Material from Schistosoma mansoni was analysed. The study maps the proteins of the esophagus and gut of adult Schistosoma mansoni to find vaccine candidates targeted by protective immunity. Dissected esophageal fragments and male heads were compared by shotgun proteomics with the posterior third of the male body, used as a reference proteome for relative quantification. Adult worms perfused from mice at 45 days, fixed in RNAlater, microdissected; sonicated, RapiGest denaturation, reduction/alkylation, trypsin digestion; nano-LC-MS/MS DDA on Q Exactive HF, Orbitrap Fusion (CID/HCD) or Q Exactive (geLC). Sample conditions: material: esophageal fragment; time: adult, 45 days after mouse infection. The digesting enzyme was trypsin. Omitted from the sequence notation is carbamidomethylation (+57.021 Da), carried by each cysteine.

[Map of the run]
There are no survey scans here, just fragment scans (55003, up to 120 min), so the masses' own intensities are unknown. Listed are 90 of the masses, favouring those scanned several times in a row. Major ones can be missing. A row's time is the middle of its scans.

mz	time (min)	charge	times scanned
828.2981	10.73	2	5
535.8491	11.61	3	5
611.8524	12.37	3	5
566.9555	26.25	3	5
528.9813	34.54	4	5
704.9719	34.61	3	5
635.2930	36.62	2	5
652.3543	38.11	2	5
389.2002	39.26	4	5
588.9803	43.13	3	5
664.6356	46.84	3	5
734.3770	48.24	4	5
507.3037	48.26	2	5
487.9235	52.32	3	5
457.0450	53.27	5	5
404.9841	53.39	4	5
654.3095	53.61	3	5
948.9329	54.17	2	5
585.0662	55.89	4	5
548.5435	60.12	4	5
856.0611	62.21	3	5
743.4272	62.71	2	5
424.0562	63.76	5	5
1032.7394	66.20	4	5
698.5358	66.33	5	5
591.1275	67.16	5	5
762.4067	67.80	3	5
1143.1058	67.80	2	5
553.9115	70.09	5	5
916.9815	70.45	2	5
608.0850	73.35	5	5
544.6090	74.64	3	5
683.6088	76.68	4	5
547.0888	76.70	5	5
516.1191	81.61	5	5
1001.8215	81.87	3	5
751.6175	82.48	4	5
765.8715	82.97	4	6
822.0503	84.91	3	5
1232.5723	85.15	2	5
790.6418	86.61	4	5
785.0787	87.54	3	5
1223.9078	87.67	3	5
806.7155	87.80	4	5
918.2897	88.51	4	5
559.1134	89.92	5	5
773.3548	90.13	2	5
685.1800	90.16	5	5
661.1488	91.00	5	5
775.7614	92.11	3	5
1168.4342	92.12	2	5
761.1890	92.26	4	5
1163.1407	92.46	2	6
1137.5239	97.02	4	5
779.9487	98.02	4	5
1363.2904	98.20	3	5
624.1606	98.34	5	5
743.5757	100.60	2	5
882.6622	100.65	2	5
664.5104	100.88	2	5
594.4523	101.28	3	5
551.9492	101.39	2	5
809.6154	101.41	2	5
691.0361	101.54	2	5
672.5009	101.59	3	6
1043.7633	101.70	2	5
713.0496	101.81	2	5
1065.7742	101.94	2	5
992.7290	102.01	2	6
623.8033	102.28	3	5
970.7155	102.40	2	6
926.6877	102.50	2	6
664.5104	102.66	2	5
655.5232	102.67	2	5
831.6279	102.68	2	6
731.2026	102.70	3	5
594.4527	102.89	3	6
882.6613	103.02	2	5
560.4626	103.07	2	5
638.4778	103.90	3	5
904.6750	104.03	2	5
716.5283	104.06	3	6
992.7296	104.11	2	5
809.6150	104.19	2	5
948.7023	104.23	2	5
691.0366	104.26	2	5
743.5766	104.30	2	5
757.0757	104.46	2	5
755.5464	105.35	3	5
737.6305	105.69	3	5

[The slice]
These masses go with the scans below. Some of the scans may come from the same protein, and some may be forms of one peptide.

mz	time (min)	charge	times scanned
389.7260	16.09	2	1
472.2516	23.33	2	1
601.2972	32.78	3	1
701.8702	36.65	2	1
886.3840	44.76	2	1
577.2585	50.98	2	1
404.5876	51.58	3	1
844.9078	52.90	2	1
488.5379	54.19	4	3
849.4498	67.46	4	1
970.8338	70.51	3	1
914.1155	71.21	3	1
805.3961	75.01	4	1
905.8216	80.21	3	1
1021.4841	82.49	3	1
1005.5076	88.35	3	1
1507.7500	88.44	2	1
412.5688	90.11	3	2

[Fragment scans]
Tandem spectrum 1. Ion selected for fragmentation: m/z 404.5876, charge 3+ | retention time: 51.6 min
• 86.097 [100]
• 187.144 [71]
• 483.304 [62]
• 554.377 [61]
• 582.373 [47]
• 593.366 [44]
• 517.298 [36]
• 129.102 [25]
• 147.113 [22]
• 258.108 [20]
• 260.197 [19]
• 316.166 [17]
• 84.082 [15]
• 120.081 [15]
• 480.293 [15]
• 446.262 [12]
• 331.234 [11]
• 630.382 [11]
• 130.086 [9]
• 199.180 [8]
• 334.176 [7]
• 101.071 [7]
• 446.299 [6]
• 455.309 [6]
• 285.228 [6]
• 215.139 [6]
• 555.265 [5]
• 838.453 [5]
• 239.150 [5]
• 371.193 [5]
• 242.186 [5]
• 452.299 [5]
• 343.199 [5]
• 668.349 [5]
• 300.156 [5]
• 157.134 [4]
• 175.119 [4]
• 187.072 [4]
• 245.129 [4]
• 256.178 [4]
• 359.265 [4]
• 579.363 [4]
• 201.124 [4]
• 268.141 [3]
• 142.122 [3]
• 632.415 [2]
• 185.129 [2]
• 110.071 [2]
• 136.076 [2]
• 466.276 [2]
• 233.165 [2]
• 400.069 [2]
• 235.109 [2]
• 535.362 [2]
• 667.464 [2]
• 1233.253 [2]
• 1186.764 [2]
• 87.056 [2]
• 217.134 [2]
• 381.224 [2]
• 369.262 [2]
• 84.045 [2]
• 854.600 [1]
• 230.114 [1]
Fragment ions:
- immonium K-NH3, 84.082
- immonium L/I, 86.097
- immonium N, 87.056
- b2-NH3(2+), 120.081
- y1-H2O, 129.102
- y1-NH3, 130.086
- y1, 147.113
- internal-LA-CO, 157.134
- internal-LA, 185.129
- internal-AD, 187.072
- b2-NH3, 239.150
- y2-H2O, 242.186
- b2, 256.178
- internal-ADA, 258.108
- y2, 260.197
- internal-LAD, 300.156
- y3, 331.234
- b3, 369.262
- internal-LADA, 371.193
- y4, 446.262
- a4, 455.309
- b4-NH3, 466.276
- b4, 483.304
- y5, 517.298
- a5, 554.377
- b5, 582.373
- y6, 630.382
Top hit: VRLNVLADALK (0.99)
Protein: Putative 30s ribosomal protein S8 (G4VGR1)

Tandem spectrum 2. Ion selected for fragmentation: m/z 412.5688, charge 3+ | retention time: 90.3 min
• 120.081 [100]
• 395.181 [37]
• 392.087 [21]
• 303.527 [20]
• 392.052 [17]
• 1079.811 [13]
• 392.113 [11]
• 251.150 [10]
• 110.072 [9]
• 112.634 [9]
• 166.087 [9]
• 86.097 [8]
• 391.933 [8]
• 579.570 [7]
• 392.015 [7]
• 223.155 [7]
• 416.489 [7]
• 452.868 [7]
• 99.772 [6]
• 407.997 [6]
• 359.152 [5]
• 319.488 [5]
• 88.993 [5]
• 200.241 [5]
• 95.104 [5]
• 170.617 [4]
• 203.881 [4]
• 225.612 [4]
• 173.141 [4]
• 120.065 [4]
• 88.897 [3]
Fragment ions: no assignments
Top hit: unknown

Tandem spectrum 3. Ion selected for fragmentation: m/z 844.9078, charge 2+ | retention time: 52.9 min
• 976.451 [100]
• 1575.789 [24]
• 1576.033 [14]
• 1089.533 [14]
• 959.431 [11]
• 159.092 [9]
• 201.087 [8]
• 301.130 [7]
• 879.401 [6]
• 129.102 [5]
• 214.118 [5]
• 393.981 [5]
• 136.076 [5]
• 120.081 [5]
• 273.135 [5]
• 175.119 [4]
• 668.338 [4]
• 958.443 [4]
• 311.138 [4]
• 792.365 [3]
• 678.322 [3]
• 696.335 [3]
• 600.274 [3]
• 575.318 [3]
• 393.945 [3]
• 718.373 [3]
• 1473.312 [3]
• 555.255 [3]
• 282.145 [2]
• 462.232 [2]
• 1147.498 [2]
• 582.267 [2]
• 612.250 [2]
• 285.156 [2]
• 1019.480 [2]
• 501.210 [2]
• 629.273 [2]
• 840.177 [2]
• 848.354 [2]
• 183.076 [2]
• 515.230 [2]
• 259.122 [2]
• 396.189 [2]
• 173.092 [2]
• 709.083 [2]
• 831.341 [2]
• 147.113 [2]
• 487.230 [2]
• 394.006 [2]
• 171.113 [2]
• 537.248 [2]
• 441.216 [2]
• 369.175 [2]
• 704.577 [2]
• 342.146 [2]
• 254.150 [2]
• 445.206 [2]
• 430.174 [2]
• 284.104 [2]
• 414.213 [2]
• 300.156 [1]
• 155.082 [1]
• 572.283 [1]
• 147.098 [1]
Fragment ions:
- y1-H2O, 129.102
- y1, 147.113
- immonium W, 159.092
- internal-AV, 171.113
- a2, 173.092
- b2-H2O, 183.076
- b2, 201.087
- internal-VN, 214.118
- internal-NW-CO, 273.135
- b3-H2O, 282.145
- internal-AVN, 285.156
- b3, 300.156
- internal-NW, 301.130
- b4-H2O, 396.189
- internal-NWL, 414.213
- y4-NH3, 445.206
- y4, 462.232
- internal-PSGCL, 515.230
- a5, 572.283
- y5, 575.318
- b5-H2O, 582.267
- b5, 600.274
- internal-PSGCLN, 629.273
- b6-NH3, 696.335
- y7, 792.365
- y8, 879.401
- y9-H2O, 958.443
- y9-NH3, 959.431
- y9, 976.451
- y10, 1089.533
Top hit: EAVNWLPSGCLNSNK (0.99)
Protein: Putative fad oxidoreductase (A0A3Q0KKL2)

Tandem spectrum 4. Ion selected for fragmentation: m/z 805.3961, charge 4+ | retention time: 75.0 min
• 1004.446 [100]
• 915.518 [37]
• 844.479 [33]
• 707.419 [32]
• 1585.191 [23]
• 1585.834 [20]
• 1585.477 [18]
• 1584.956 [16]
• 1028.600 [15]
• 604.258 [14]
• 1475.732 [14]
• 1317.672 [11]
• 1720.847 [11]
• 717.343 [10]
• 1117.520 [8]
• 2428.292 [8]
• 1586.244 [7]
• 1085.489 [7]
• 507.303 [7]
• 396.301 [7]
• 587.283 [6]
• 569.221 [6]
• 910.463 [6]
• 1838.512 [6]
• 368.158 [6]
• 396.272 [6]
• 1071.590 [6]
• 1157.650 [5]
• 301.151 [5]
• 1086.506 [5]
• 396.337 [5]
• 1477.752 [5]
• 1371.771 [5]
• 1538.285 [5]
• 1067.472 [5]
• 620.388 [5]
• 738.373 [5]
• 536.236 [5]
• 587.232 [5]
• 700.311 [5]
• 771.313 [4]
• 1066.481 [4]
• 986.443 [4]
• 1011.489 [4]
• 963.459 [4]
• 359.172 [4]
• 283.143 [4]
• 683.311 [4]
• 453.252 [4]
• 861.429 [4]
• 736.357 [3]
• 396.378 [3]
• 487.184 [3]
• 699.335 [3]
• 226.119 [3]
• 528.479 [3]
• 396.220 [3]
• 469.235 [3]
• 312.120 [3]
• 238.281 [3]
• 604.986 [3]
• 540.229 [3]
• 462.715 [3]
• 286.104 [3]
Fragment ions:
- b3-H2O, 286.104
- internal-SNV, 301.151
- internal-FYG, 368.158
- b5-H2O, 487.184
- y4, 507.303
- b6-NH3, 587.232
- b6, 604.258
- y5, 620.388
- b7-H2O, 699.335
- b7-NH3, 700.311
- y6, 707.419
- b7, 717.343
- y13(2+), 738.373
- y7, 844.479
- y17(2+), 910.463
- y8, 915.518
- y19(2+), 1011.489
- y9, 1028.600
- b10-H2O, 1066.481
- b10-NH3, 1067.472
- y10, 1157.650
- y11, 1317.672
- y13, 1475.732
- y16, 1720.847
Top hit: TSDSNVIFYGLSDVSSASACEIAHSLGFKR (0.90)
Protein: Rhodanese domain-containing protein (G4V9X4)

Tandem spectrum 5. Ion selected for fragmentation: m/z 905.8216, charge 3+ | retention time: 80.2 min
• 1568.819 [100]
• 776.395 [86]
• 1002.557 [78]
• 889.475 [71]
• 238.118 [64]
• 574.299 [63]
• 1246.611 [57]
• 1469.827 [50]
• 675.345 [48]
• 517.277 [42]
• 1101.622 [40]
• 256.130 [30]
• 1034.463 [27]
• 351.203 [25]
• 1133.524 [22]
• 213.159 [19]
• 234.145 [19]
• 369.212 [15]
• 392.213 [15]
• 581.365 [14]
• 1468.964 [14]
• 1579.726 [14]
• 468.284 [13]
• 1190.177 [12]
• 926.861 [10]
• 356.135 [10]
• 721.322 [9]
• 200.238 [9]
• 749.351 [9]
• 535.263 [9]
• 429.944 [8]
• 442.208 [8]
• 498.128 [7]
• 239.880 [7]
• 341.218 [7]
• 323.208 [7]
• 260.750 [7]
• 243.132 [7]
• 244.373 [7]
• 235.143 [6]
Fragment ions:
- b2, 213.159
- y2, 234.145
- internal-PAS-H2O, 238.118
- internal-IE, 243.132
- internal-PAS, 256.130
- internal-IPAS, 369.212
- internal-TGPW, 442.208
- internal-PASLV, 468.284
- y4, 517.277
- y5, 574.299
- internal-PASLVI, 581.365
- y6, 675.345
- y7, 776.395
- y8, 889.475
- y9, 1002.557
- b10, 1034.463
- y10, 1101.622
- b11, 1133.524
- b12, 1246.611
- y14, 1469.827
Top hit: VIESSTSNSEVIPASLVILTTGPWSK (0.90)
Protein: Putative fad oxidoreductase (A0A3Q0KKL2)

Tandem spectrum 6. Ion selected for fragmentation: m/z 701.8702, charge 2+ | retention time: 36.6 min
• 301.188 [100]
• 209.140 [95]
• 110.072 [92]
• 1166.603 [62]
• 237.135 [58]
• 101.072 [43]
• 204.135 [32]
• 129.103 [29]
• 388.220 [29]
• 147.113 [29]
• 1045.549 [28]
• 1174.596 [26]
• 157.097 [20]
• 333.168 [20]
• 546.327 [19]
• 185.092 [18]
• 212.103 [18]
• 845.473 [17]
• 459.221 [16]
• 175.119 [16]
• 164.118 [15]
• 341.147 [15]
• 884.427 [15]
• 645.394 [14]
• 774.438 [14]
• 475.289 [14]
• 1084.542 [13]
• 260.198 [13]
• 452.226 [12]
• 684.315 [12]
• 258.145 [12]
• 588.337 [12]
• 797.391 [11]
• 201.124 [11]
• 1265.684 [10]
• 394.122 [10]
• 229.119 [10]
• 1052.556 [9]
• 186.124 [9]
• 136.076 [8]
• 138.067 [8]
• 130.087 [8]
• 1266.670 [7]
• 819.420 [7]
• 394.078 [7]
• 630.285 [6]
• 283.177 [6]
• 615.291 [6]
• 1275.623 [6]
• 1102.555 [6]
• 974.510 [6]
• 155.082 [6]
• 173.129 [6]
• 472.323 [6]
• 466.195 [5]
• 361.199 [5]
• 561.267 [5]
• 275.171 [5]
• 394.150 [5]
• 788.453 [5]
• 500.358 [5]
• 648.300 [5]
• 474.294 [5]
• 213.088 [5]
Fragment ions:
- immonium H, 110.072
- y1-H2O, 129.103
- y1-NH3, 130.087
- immonium Y, 136.076
- y1, 147.113
- internal-PG, 155.082
- internal-SP-CO, 157.097
- internal-SI-CO, 173.129
- internal-SP, 185.092
- y2-H2O, 186.124
- internal-SI, 201.124
- y2, 204.135
- a2, 209.140
- b2, 237.135
- y3-H2O, 283.177
- y3, 301.188
- b3-H2O, 333.168
- y4, 388.220
- b4, 452.226
- internal-NTYS, 466.195
- y6, 588.337
- b5, 615.291
- b6-H2O, 684.315
- y8, 788.453
- b7-H2O, 797.391
- b8-H2O, 884.427
- y10, 1052.556
- b10-H2O, 1084.542
- b10, 1102.555
- y11, 1166.603
- y12, 1265.684
Top hit: HVNTYSISLSPGK (0.99)
Protein: Putative fad oxidoreductase (A0A3Q0KKL2)

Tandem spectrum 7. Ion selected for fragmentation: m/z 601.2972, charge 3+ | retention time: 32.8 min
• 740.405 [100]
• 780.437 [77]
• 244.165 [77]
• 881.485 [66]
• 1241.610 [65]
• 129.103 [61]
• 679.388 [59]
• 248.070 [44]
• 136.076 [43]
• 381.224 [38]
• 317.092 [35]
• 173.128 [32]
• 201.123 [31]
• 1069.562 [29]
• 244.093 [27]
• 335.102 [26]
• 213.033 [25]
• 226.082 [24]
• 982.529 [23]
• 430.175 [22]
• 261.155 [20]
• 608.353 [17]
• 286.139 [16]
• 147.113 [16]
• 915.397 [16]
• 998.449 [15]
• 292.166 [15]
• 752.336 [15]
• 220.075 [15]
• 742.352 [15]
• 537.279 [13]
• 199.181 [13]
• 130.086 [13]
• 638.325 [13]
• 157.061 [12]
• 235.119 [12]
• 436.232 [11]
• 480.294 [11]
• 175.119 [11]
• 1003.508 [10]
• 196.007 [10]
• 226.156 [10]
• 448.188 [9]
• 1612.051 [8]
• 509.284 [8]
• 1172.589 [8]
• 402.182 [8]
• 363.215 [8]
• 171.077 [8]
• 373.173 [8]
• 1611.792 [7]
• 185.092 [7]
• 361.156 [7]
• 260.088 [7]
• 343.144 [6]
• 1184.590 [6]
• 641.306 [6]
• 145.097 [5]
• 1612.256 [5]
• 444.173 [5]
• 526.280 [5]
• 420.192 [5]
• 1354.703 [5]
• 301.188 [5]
Fragment ions:
- y1-H2O, 129.103
- y1-NH3, 130.086
- y1, 147.113
- internal-SL-CO, 173.128
- internal-SL, 201.123
- a2, 220.075
- y2-H2O, 226.156
- internal-HP, 235.119
- y2, 244.165
- b2, 248.070
- internal-GDS, 260.088
- internal-IGD, 286.139
- b3-H2O, 317.092
- b3, 335.102
- internal-CSL-H2O, 343.144
- internal-CSL, 361.156
- y3-H2O, 363.215
- internal-IGDS, 373.173
- y3, 381.224
- a4, 420.192
- b4-H2O, 430.175
- internal-AQVH, 436.232
- b4, 448.188
- y4, 480.294
- y10-H2O(2+), 526.280
- y5, 608.353
- y6, 679.388
- y7, 780.437
- y8, 881.485
- y9, 982.529
- y10, 1069.562
- y11, 1184.590
- y12, 1241.610
- y13, 1354.703
Top hit: SCSLIGDSTTTAQVHPK (0.99)
Protein: Putative fad oxidoreductase (A0A3Q0KKL2)

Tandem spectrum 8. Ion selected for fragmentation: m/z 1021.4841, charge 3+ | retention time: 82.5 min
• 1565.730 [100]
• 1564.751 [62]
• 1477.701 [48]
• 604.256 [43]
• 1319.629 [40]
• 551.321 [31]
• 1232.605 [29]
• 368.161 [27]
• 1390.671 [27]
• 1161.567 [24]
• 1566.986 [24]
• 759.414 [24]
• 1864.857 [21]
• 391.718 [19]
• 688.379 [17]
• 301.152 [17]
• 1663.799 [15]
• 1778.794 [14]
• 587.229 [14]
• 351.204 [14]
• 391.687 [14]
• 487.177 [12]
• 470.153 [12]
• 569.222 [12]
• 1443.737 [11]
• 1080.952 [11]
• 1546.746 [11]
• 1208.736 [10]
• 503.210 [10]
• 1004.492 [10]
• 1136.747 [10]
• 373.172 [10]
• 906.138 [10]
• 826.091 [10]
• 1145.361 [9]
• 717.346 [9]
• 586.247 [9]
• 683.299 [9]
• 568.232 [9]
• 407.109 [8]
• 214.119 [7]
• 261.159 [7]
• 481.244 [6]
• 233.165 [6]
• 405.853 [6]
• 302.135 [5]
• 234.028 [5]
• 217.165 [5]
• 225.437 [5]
Relative to scan 4, this peptide measures about 156.12 Da lighter. Shared peaks include scan 4's b6 and b7. Shifted by that mass: that scan's y11 to 1161.567 (y10 here), y13 to 1319.629 (y12 here), y16 to 1564.751 (y15 here).
Fragment ions:
- internal-NV, 214.119
- internal-IF-CO, 233.165
- internal-IF, 261.159
- internal-SNV, 301.152
- internal-SDV, 302.135
- y3, 351.204
- internal-FYG, 368.161
- internal-GLSD, 373.172
- internal-IFYG, 481.244
- b5-H2O, 487.177
- y5, 551.321
- b6-H2O, 586.247
- b6-NH3, 587.229
- b6, 604.256
- y6, 688.379
- b7, 717.346
- y7, 759.414
- y10, 1161.567
- y11, 1232.605
- y12, 1319.629
- y13, 1390.671
- y14, 1477.701
- y15-H2O, 1546.746
- y15, 1564.751
- y16, 1663.799
Top hit: TSDSNVIFYGLSDVSSASACEIAHSLGFK (0.90)
Protein: Rhodanese domain-containing protein (G4V9X4)

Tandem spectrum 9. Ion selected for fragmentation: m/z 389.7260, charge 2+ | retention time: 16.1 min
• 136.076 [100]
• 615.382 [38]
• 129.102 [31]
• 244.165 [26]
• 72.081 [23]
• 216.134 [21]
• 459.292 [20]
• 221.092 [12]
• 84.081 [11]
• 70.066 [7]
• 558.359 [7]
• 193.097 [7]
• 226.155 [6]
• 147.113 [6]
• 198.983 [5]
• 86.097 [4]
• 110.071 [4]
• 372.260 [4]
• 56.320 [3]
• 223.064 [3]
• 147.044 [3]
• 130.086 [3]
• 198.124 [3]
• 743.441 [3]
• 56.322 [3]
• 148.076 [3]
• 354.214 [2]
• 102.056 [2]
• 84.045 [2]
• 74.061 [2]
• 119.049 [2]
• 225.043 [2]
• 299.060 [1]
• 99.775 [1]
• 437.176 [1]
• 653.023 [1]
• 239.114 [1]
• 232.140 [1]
Fragment ions:
- immonium P, 70.066
- immonium V, 72.081
- immonium K-NH3, 84.081
- y1-H2O, 129.102
- y1-NH3, 130.086
- immonium Y, 136.076
- y1, 147.113
- a2, 193.097
- internal-SK-H2O, 198.124
- internal-SK, 216.134
- b2, 221.092
- y2-H2O, 226.155
- y2, 244.165
- y3, 372.260
- y4, 459.292
- y5, 558.359
- y6, 615.382
Top hit: YGVSKPK (0.99)
Protein: Rhodanese domain-containing protein (G4V9X4)

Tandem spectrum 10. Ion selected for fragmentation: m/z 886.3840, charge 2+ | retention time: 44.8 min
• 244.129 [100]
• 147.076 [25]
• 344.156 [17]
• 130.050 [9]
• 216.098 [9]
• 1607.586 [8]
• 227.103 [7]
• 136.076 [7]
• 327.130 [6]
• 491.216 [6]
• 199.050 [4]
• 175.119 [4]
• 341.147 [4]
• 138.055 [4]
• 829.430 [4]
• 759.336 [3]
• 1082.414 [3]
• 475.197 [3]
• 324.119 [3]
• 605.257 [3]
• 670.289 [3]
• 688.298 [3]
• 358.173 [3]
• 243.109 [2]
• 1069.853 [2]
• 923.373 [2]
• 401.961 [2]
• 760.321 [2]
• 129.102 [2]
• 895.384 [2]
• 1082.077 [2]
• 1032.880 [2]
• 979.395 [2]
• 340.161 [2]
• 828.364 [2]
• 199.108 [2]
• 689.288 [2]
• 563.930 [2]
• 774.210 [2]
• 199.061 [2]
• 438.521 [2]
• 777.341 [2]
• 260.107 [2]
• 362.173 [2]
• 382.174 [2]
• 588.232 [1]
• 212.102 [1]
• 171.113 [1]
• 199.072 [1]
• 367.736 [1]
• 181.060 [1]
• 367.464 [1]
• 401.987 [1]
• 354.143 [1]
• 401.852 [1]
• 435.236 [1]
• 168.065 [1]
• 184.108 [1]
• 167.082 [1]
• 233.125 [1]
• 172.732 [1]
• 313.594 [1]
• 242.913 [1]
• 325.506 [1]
Fragment ions:
- y1-NH3, 130.050
- immonium Y, 136.076
- y1, 147.076
- internal-PT-CO, 171.113
- internal-NP-CO, 184.108
- b2-NH3, 199.072
- internal-PT, 199.108
- internal-NP, 212.102
- b2, 216.098
- y2-NH3, 227.103
- internal-NQ, 243.109
- y2, 244.129
- internal-QM, 260.107
- b3-NH3, 327.130
- y3-H2O, 340.161
- y3-NH3, 341.147
- b3, 344.156
- y3, 358.173
- internal-PTY, 362.173
- b4, 475.197
- internal-PTYE, 491.216
- internal-PTYEN, 605.257
Top hit: TNQMPTYENTAYNPQ (0.90)
Protein: Putative marvel-containing potential lipid raft-associated protein (G4VK94)

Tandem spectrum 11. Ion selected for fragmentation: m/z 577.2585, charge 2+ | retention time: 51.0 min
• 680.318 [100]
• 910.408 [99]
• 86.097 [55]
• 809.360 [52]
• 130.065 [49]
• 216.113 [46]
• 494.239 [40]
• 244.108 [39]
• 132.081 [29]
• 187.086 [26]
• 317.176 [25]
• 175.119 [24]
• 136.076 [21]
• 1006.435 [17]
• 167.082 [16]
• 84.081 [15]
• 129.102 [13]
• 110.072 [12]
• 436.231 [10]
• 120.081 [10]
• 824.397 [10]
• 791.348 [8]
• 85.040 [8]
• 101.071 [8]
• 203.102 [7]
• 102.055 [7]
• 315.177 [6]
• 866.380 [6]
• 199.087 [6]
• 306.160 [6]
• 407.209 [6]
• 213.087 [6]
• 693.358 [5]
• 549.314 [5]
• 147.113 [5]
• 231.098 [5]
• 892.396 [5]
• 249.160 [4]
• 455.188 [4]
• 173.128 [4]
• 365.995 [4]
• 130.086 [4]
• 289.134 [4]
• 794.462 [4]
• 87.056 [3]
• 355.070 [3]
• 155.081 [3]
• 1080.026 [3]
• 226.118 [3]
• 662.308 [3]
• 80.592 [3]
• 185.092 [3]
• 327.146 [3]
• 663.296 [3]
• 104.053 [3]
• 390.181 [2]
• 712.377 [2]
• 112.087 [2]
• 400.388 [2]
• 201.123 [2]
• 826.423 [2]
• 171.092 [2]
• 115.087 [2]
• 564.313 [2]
Fragment ions:
- immonium E, 102.055
- immonium M, 104.053
- immonium R-NH3, 112.087
- y1, 175.119
- internal-TE-CO, 203.102
- internal-TE-H2O, 213.087
- a2, 216.113
- internal-TE, 231.098
- b2, 244.108
- y2-NH3, 289.134
- y2, 306.160
- b3-H2O, 327.146
- y3-NH3, 390.181
- y3, 407.209
- y4, 494.239
- y5-H2O, 662.308
- y5-NH3, 663.296
- y5, 680.318
- y6-H2O, 791.348
- y6, 809.360
- y7-H2O, 892.396
- y7, 910.408
Top hit: GWTEWSTMR (0.99)
Protein: Rhodanese domain-containing protein (G4V9X4)
Probable second peptide in the scan: KKDSEGVGPQIDPENYIFNR, 4+, precursor 577.29. Ions: y3 436.231, y4 549.314, y5 712.377, y6 826.423

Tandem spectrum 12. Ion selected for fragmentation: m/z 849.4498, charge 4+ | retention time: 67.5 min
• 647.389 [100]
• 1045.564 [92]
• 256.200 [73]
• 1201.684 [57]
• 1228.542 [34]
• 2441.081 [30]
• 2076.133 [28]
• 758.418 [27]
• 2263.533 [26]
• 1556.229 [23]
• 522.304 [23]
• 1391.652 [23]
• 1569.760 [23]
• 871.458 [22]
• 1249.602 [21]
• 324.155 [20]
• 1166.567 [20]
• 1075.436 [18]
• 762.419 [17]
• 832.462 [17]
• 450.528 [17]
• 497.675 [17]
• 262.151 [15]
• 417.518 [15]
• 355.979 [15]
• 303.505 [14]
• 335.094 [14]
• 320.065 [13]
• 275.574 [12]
Fragment ions: no assignments
Top hit: no reliable match

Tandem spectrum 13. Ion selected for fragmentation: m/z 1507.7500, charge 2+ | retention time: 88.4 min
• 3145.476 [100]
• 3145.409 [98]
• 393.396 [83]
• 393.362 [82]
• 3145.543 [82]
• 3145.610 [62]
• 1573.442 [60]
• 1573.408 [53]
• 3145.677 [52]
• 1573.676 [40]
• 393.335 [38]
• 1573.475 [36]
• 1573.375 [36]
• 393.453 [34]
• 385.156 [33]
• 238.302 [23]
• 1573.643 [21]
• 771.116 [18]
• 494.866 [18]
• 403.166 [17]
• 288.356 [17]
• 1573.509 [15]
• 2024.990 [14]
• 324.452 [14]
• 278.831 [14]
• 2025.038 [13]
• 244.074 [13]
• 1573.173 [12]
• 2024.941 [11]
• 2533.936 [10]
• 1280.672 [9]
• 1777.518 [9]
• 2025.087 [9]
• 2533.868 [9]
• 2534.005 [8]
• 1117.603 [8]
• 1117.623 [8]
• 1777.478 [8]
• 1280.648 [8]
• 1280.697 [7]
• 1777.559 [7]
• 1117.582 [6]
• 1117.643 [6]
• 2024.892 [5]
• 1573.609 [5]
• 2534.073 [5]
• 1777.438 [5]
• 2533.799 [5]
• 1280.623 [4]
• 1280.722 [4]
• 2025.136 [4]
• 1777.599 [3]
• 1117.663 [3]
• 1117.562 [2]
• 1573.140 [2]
Fragment ions:
- b3-H2O, 385.156
- b3, 403.166
- y10, 1117.603
- y11, 1280.672
Top hit: EICLASDSLPFTDTLAYLNLTTLEGEK (0.60)
Protein: DUF727 domain-containing protein (G4VJX1), if the peptide is right

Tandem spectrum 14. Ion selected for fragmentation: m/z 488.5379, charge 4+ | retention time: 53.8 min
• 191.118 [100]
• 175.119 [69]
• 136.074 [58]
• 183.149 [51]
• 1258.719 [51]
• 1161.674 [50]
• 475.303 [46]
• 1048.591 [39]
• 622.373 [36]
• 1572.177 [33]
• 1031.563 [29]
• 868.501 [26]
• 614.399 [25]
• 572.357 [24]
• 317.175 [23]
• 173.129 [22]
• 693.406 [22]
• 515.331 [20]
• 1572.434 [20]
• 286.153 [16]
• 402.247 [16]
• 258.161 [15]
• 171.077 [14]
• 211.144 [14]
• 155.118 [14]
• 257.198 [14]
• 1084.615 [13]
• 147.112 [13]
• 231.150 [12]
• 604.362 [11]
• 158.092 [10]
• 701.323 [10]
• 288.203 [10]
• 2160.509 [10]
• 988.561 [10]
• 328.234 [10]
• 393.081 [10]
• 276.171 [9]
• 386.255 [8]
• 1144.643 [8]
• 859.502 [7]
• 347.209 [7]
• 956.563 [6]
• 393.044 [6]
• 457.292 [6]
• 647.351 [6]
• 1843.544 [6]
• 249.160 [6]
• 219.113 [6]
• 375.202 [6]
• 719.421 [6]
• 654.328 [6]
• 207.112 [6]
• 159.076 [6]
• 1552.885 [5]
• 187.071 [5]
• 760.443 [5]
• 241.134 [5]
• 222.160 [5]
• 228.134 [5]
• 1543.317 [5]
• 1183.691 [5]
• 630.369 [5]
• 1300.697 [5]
Fragment ions: no assignments
Top hit: no reliable match

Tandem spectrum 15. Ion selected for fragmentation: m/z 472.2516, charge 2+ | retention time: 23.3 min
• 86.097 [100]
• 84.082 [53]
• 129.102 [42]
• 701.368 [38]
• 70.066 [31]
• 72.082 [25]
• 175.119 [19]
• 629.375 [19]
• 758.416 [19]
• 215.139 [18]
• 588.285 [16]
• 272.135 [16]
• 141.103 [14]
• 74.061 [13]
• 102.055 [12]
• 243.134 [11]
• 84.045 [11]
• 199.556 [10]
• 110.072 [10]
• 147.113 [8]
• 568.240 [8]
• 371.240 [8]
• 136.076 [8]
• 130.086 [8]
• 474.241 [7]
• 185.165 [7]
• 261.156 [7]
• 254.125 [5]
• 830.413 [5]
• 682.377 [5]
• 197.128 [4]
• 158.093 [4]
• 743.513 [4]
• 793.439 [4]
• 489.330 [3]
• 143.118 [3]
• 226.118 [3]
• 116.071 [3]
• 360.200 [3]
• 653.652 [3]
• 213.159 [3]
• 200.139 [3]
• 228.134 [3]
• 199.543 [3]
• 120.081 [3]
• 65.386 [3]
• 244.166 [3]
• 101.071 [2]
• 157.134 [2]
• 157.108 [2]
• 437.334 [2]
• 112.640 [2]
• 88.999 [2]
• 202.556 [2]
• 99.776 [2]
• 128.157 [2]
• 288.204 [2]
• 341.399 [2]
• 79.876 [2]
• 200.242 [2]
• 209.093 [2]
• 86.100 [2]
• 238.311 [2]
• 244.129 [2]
Fragment ions:
- immonium E-H2O, 84.045
- immonium L/I, 86.097
- immonium Q, 101.071
- immonium E, 102.055
- y1-H2O, 157.108
- y1-NH3, 158.093
- y1, 175.119
- a2, 215.139
- b2, 243.134
- y3, 360.200
- y4, 474.241
- y5, 588.285
- y6, 701.368
- y7, 830.413
Top hit: LELNNGQR (0.99)
Protein: Putative atp-dependent transporter (G4VB63)

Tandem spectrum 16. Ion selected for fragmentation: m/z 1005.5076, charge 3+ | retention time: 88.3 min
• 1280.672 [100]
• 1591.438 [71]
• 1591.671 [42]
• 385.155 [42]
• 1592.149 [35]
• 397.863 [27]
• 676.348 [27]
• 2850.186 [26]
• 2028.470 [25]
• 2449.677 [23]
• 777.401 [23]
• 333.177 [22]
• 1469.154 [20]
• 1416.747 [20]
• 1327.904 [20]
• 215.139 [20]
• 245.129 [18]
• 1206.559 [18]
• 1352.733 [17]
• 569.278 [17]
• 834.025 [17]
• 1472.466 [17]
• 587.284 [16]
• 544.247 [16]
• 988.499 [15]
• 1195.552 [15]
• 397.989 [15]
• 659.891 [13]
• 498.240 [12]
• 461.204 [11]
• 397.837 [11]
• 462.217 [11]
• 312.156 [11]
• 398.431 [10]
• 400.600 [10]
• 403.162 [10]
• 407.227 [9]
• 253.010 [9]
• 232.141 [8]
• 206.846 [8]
Fragment ions:
- a2, 215.139
- y3, 333.177
- b3-H2O, 385.155
- b3, 403.162
- internal-PFTD, 461.204
- y4, 462.217
- b4-H2O, 498.240
- b5-H2O, 569.278
- b5, 587.284
- y6, 676.348
- y7, 777.401
- y11, 1280.672
Top hit: EICLASDSLPFTDTLAYLNLTTLEGEK (0.90)
Protein: DUF727 domain-containing protein (G4VJX1)

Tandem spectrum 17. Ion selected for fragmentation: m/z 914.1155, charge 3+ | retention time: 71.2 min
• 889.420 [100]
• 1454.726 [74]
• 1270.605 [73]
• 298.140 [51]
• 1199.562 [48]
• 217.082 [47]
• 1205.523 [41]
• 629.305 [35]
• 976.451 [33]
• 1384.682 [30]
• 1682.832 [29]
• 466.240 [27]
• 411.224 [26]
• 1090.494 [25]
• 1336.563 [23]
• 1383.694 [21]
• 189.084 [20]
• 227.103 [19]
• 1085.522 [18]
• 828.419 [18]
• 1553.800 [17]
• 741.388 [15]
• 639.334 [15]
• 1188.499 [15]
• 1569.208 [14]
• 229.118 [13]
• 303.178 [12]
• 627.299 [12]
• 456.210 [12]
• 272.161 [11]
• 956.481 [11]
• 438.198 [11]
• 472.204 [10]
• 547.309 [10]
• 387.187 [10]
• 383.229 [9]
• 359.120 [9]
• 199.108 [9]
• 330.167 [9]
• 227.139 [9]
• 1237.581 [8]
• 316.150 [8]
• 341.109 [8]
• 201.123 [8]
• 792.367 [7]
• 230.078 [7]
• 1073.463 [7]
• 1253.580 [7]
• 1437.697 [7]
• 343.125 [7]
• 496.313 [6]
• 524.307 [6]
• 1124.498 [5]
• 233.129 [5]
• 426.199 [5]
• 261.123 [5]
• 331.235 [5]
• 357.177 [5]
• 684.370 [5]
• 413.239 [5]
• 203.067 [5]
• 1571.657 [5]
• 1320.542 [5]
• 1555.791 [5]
Fragment ions:
- y2-NH3, 201.123
- b3, 272.161
- internal-IDS-H2O, 298.140
- internal-IDS, 316.150
- y3, 331.235
- internal-EDN-H2O, 341.109
- internal-NIE, 357.177
- internal-EDN, 359.120
- b4, 387.187
- internal-IEVA, 413.239
- b5-H2O, 456.210
- internal-IEDN, 472.204
- y5, 547.309
- y6, 684.370
- y7, 741.388
- y8, 828.419
- y9, 956.481
- y10, 1085.522
- y11, 1199.562
- y12-NH3, 1253.580
- y12, 1270.605
- y13, 1383.694
- y14-NH3, 1437.697
- y14, 1454.726
- y15, 1553.800
- y16, 1682.832
Top hit: SAIDSIEDNIEVALANEQSGHSELAK (0.99)
Protein: t-SNARE coiled-coil homology domain-containing protein (A0A5K4FAV0)
Probable second peptide in the scan: SEIPEALLDSNSFMDNSPYYYQR, 3+, precursor 913.75. Ions: b2 217.082, y2 303.178, b3 330.167, y3 466.240, b6 627.299, y4 629.305, y5 792.367, y6 889.420, y7 976.451, y8 1090.494, y9 1205.523, y10 1336.563

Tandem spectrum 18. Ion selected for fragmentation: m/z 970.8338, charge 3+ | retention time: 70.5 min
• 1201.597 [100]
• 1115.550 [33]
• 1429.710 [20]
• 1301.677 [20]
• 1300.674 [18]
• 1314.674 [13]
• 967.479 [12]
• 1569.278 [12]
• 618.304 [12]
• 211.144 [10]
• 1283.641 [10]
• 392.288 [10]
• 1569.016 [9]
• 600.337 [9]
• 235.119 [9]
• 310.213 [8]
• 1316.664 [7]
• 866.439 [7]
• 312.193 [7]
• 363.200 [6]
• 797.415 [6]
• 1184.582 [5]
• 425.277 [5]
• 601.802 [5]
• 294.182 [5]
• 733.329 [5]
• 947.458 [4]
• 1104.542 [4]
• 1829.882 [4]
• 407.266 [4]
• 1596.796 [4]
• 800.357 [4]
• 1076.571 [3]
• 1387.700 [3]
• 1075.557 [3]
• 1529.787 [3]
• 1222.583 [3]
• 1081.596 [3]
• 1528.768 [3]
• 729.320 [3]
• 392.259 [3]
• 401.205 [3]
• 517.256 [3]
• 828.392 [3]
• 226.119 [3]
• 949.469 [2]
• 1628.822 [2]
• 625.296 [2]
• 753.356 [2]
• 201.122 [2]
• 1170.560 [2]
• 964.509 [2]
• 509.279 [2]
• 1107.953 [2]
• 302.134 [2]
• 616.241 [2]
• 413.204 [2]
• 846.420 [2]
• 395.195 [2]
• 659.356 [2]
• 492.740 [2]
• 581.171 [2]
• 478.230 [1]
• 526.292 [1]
Fragment ions:
- internal-TV, 201.122
- b2, 211.144
- internal-PH, 235.119
- internal-PIT-H2O, 294.182
- internal-VSD, 302.134
- internal-PIT, 312.193
- y3, 363.200
- internal-VSDV, 401.205
- b4-H2O, 407.266
- b4, 425.277
- y4, 478.230
- y5, 625.296
- y6, 753.356
- y7, 866.439
- y8-H2O, 949.469
- b9-H2O, 964.509
- y8, 967.479
- b10, 1081.596
- y9, 1104.542
- y10-NH3, 1184.582
- y10, 1201.597
- b12, 1283.641
- y11, 1314.674
- b24-NH3(2+), 1316.664
- y12, 1429.710
- y13, 1528.768
- b15, 1596.796
- y16, 1829.882
Top hit: IPITLNDNTVSDVVDIPHTLQFDTSR (0.95)
Protein: Oxysterol-binding protein (A0A3Q0KTU9)

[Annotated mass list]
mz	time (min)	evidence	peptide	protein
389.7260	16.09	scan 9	YGVSKPK	Rhodanese domain-containing protein (G4V9X4)
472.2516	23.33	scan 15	LELNNGQR	Putative atp-dependent transporter (G4VB63)
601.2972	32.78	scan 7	SCSLIGDSTTTAQVHPK	Putative fad oxidoreductase (A0A3Q0KKL2)
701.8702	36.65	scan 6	HVNTYSISLSPGK	Putative fad oxidoreductase (A0A3Q0KKL2)
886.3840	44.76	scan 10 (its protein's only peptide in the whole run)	TNQMPTYENTAYNPQ	Putative marvel-containing potential lipid raft-associated protein (G4VK94) (rests on one peptide)
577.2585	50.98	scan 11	GWTEWSTMR	Rhodanese domain-containing protein (G4V9X4)
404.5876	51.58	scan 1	VRLNVLADALK	Putative 30s ribosomal protein S8 (G4VGR1)
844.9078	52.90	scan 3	EAVNWLPSGCLNSNK	Putative fad oxidoreductase (A0A3Q0KKL2)
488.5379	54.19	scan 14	unassigned	-
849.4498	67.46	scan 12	unassigned	-
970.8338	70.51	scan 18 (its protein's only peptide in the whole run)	IPITLNDNTVSDVVDIPHTLQFDTSR	Oxysterol-binding protein (A0A3Q0KTU9) (rests on one peptide)
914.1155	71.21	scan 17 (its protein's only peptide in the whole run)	SAIDSIEDNIEVALANEQSGHSELAK	t-SNARE coiled-coil homology domain-containing protein (A0A5K4FAV0) (rests on one peptide)
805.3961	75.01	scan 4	TSDSNVIFYGLSDVSSASACEIAHSLGFKR	Rhodanese domain-containing protein (G4V9X4)
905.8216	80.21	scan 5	VIESSTSNSEVIPASLVILTTGPWSK	Putative fad oxidoreductase (A0A3Q0KKL2)
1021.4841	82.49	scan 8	TSDSNVIFYGLSDVSSASACEIAHSLGFK	Rhodanese domain-containing protein (G4V9X4)
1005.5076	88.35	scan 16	EICLASDSLPFTDTLAYLNLTTLEGEK	DUF727 domain-containing protein (G4VJX1)
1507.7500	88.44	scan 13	EICLASDSLPFTDTLAYLNLTTLEGEK (uncertain)	DUF727 domain-containing protein (G4VJX1), if the peptide is right
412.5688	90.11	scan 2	unassigned	-

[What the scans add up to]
- Scans 3, 5, 6 and 7: 4 peptides of Putative fad oxidoreductase (A0A3Q0KKL2). These scans cover residues 82-94, 111-127 and 172-212 of its 402 residues.
- Scans 4, 8, 9 and 11: 4 peptides of Rhodanese domain-containing protein (G4V9X4). These scans cover residues 129-165 and 172-180 of its 182 residues.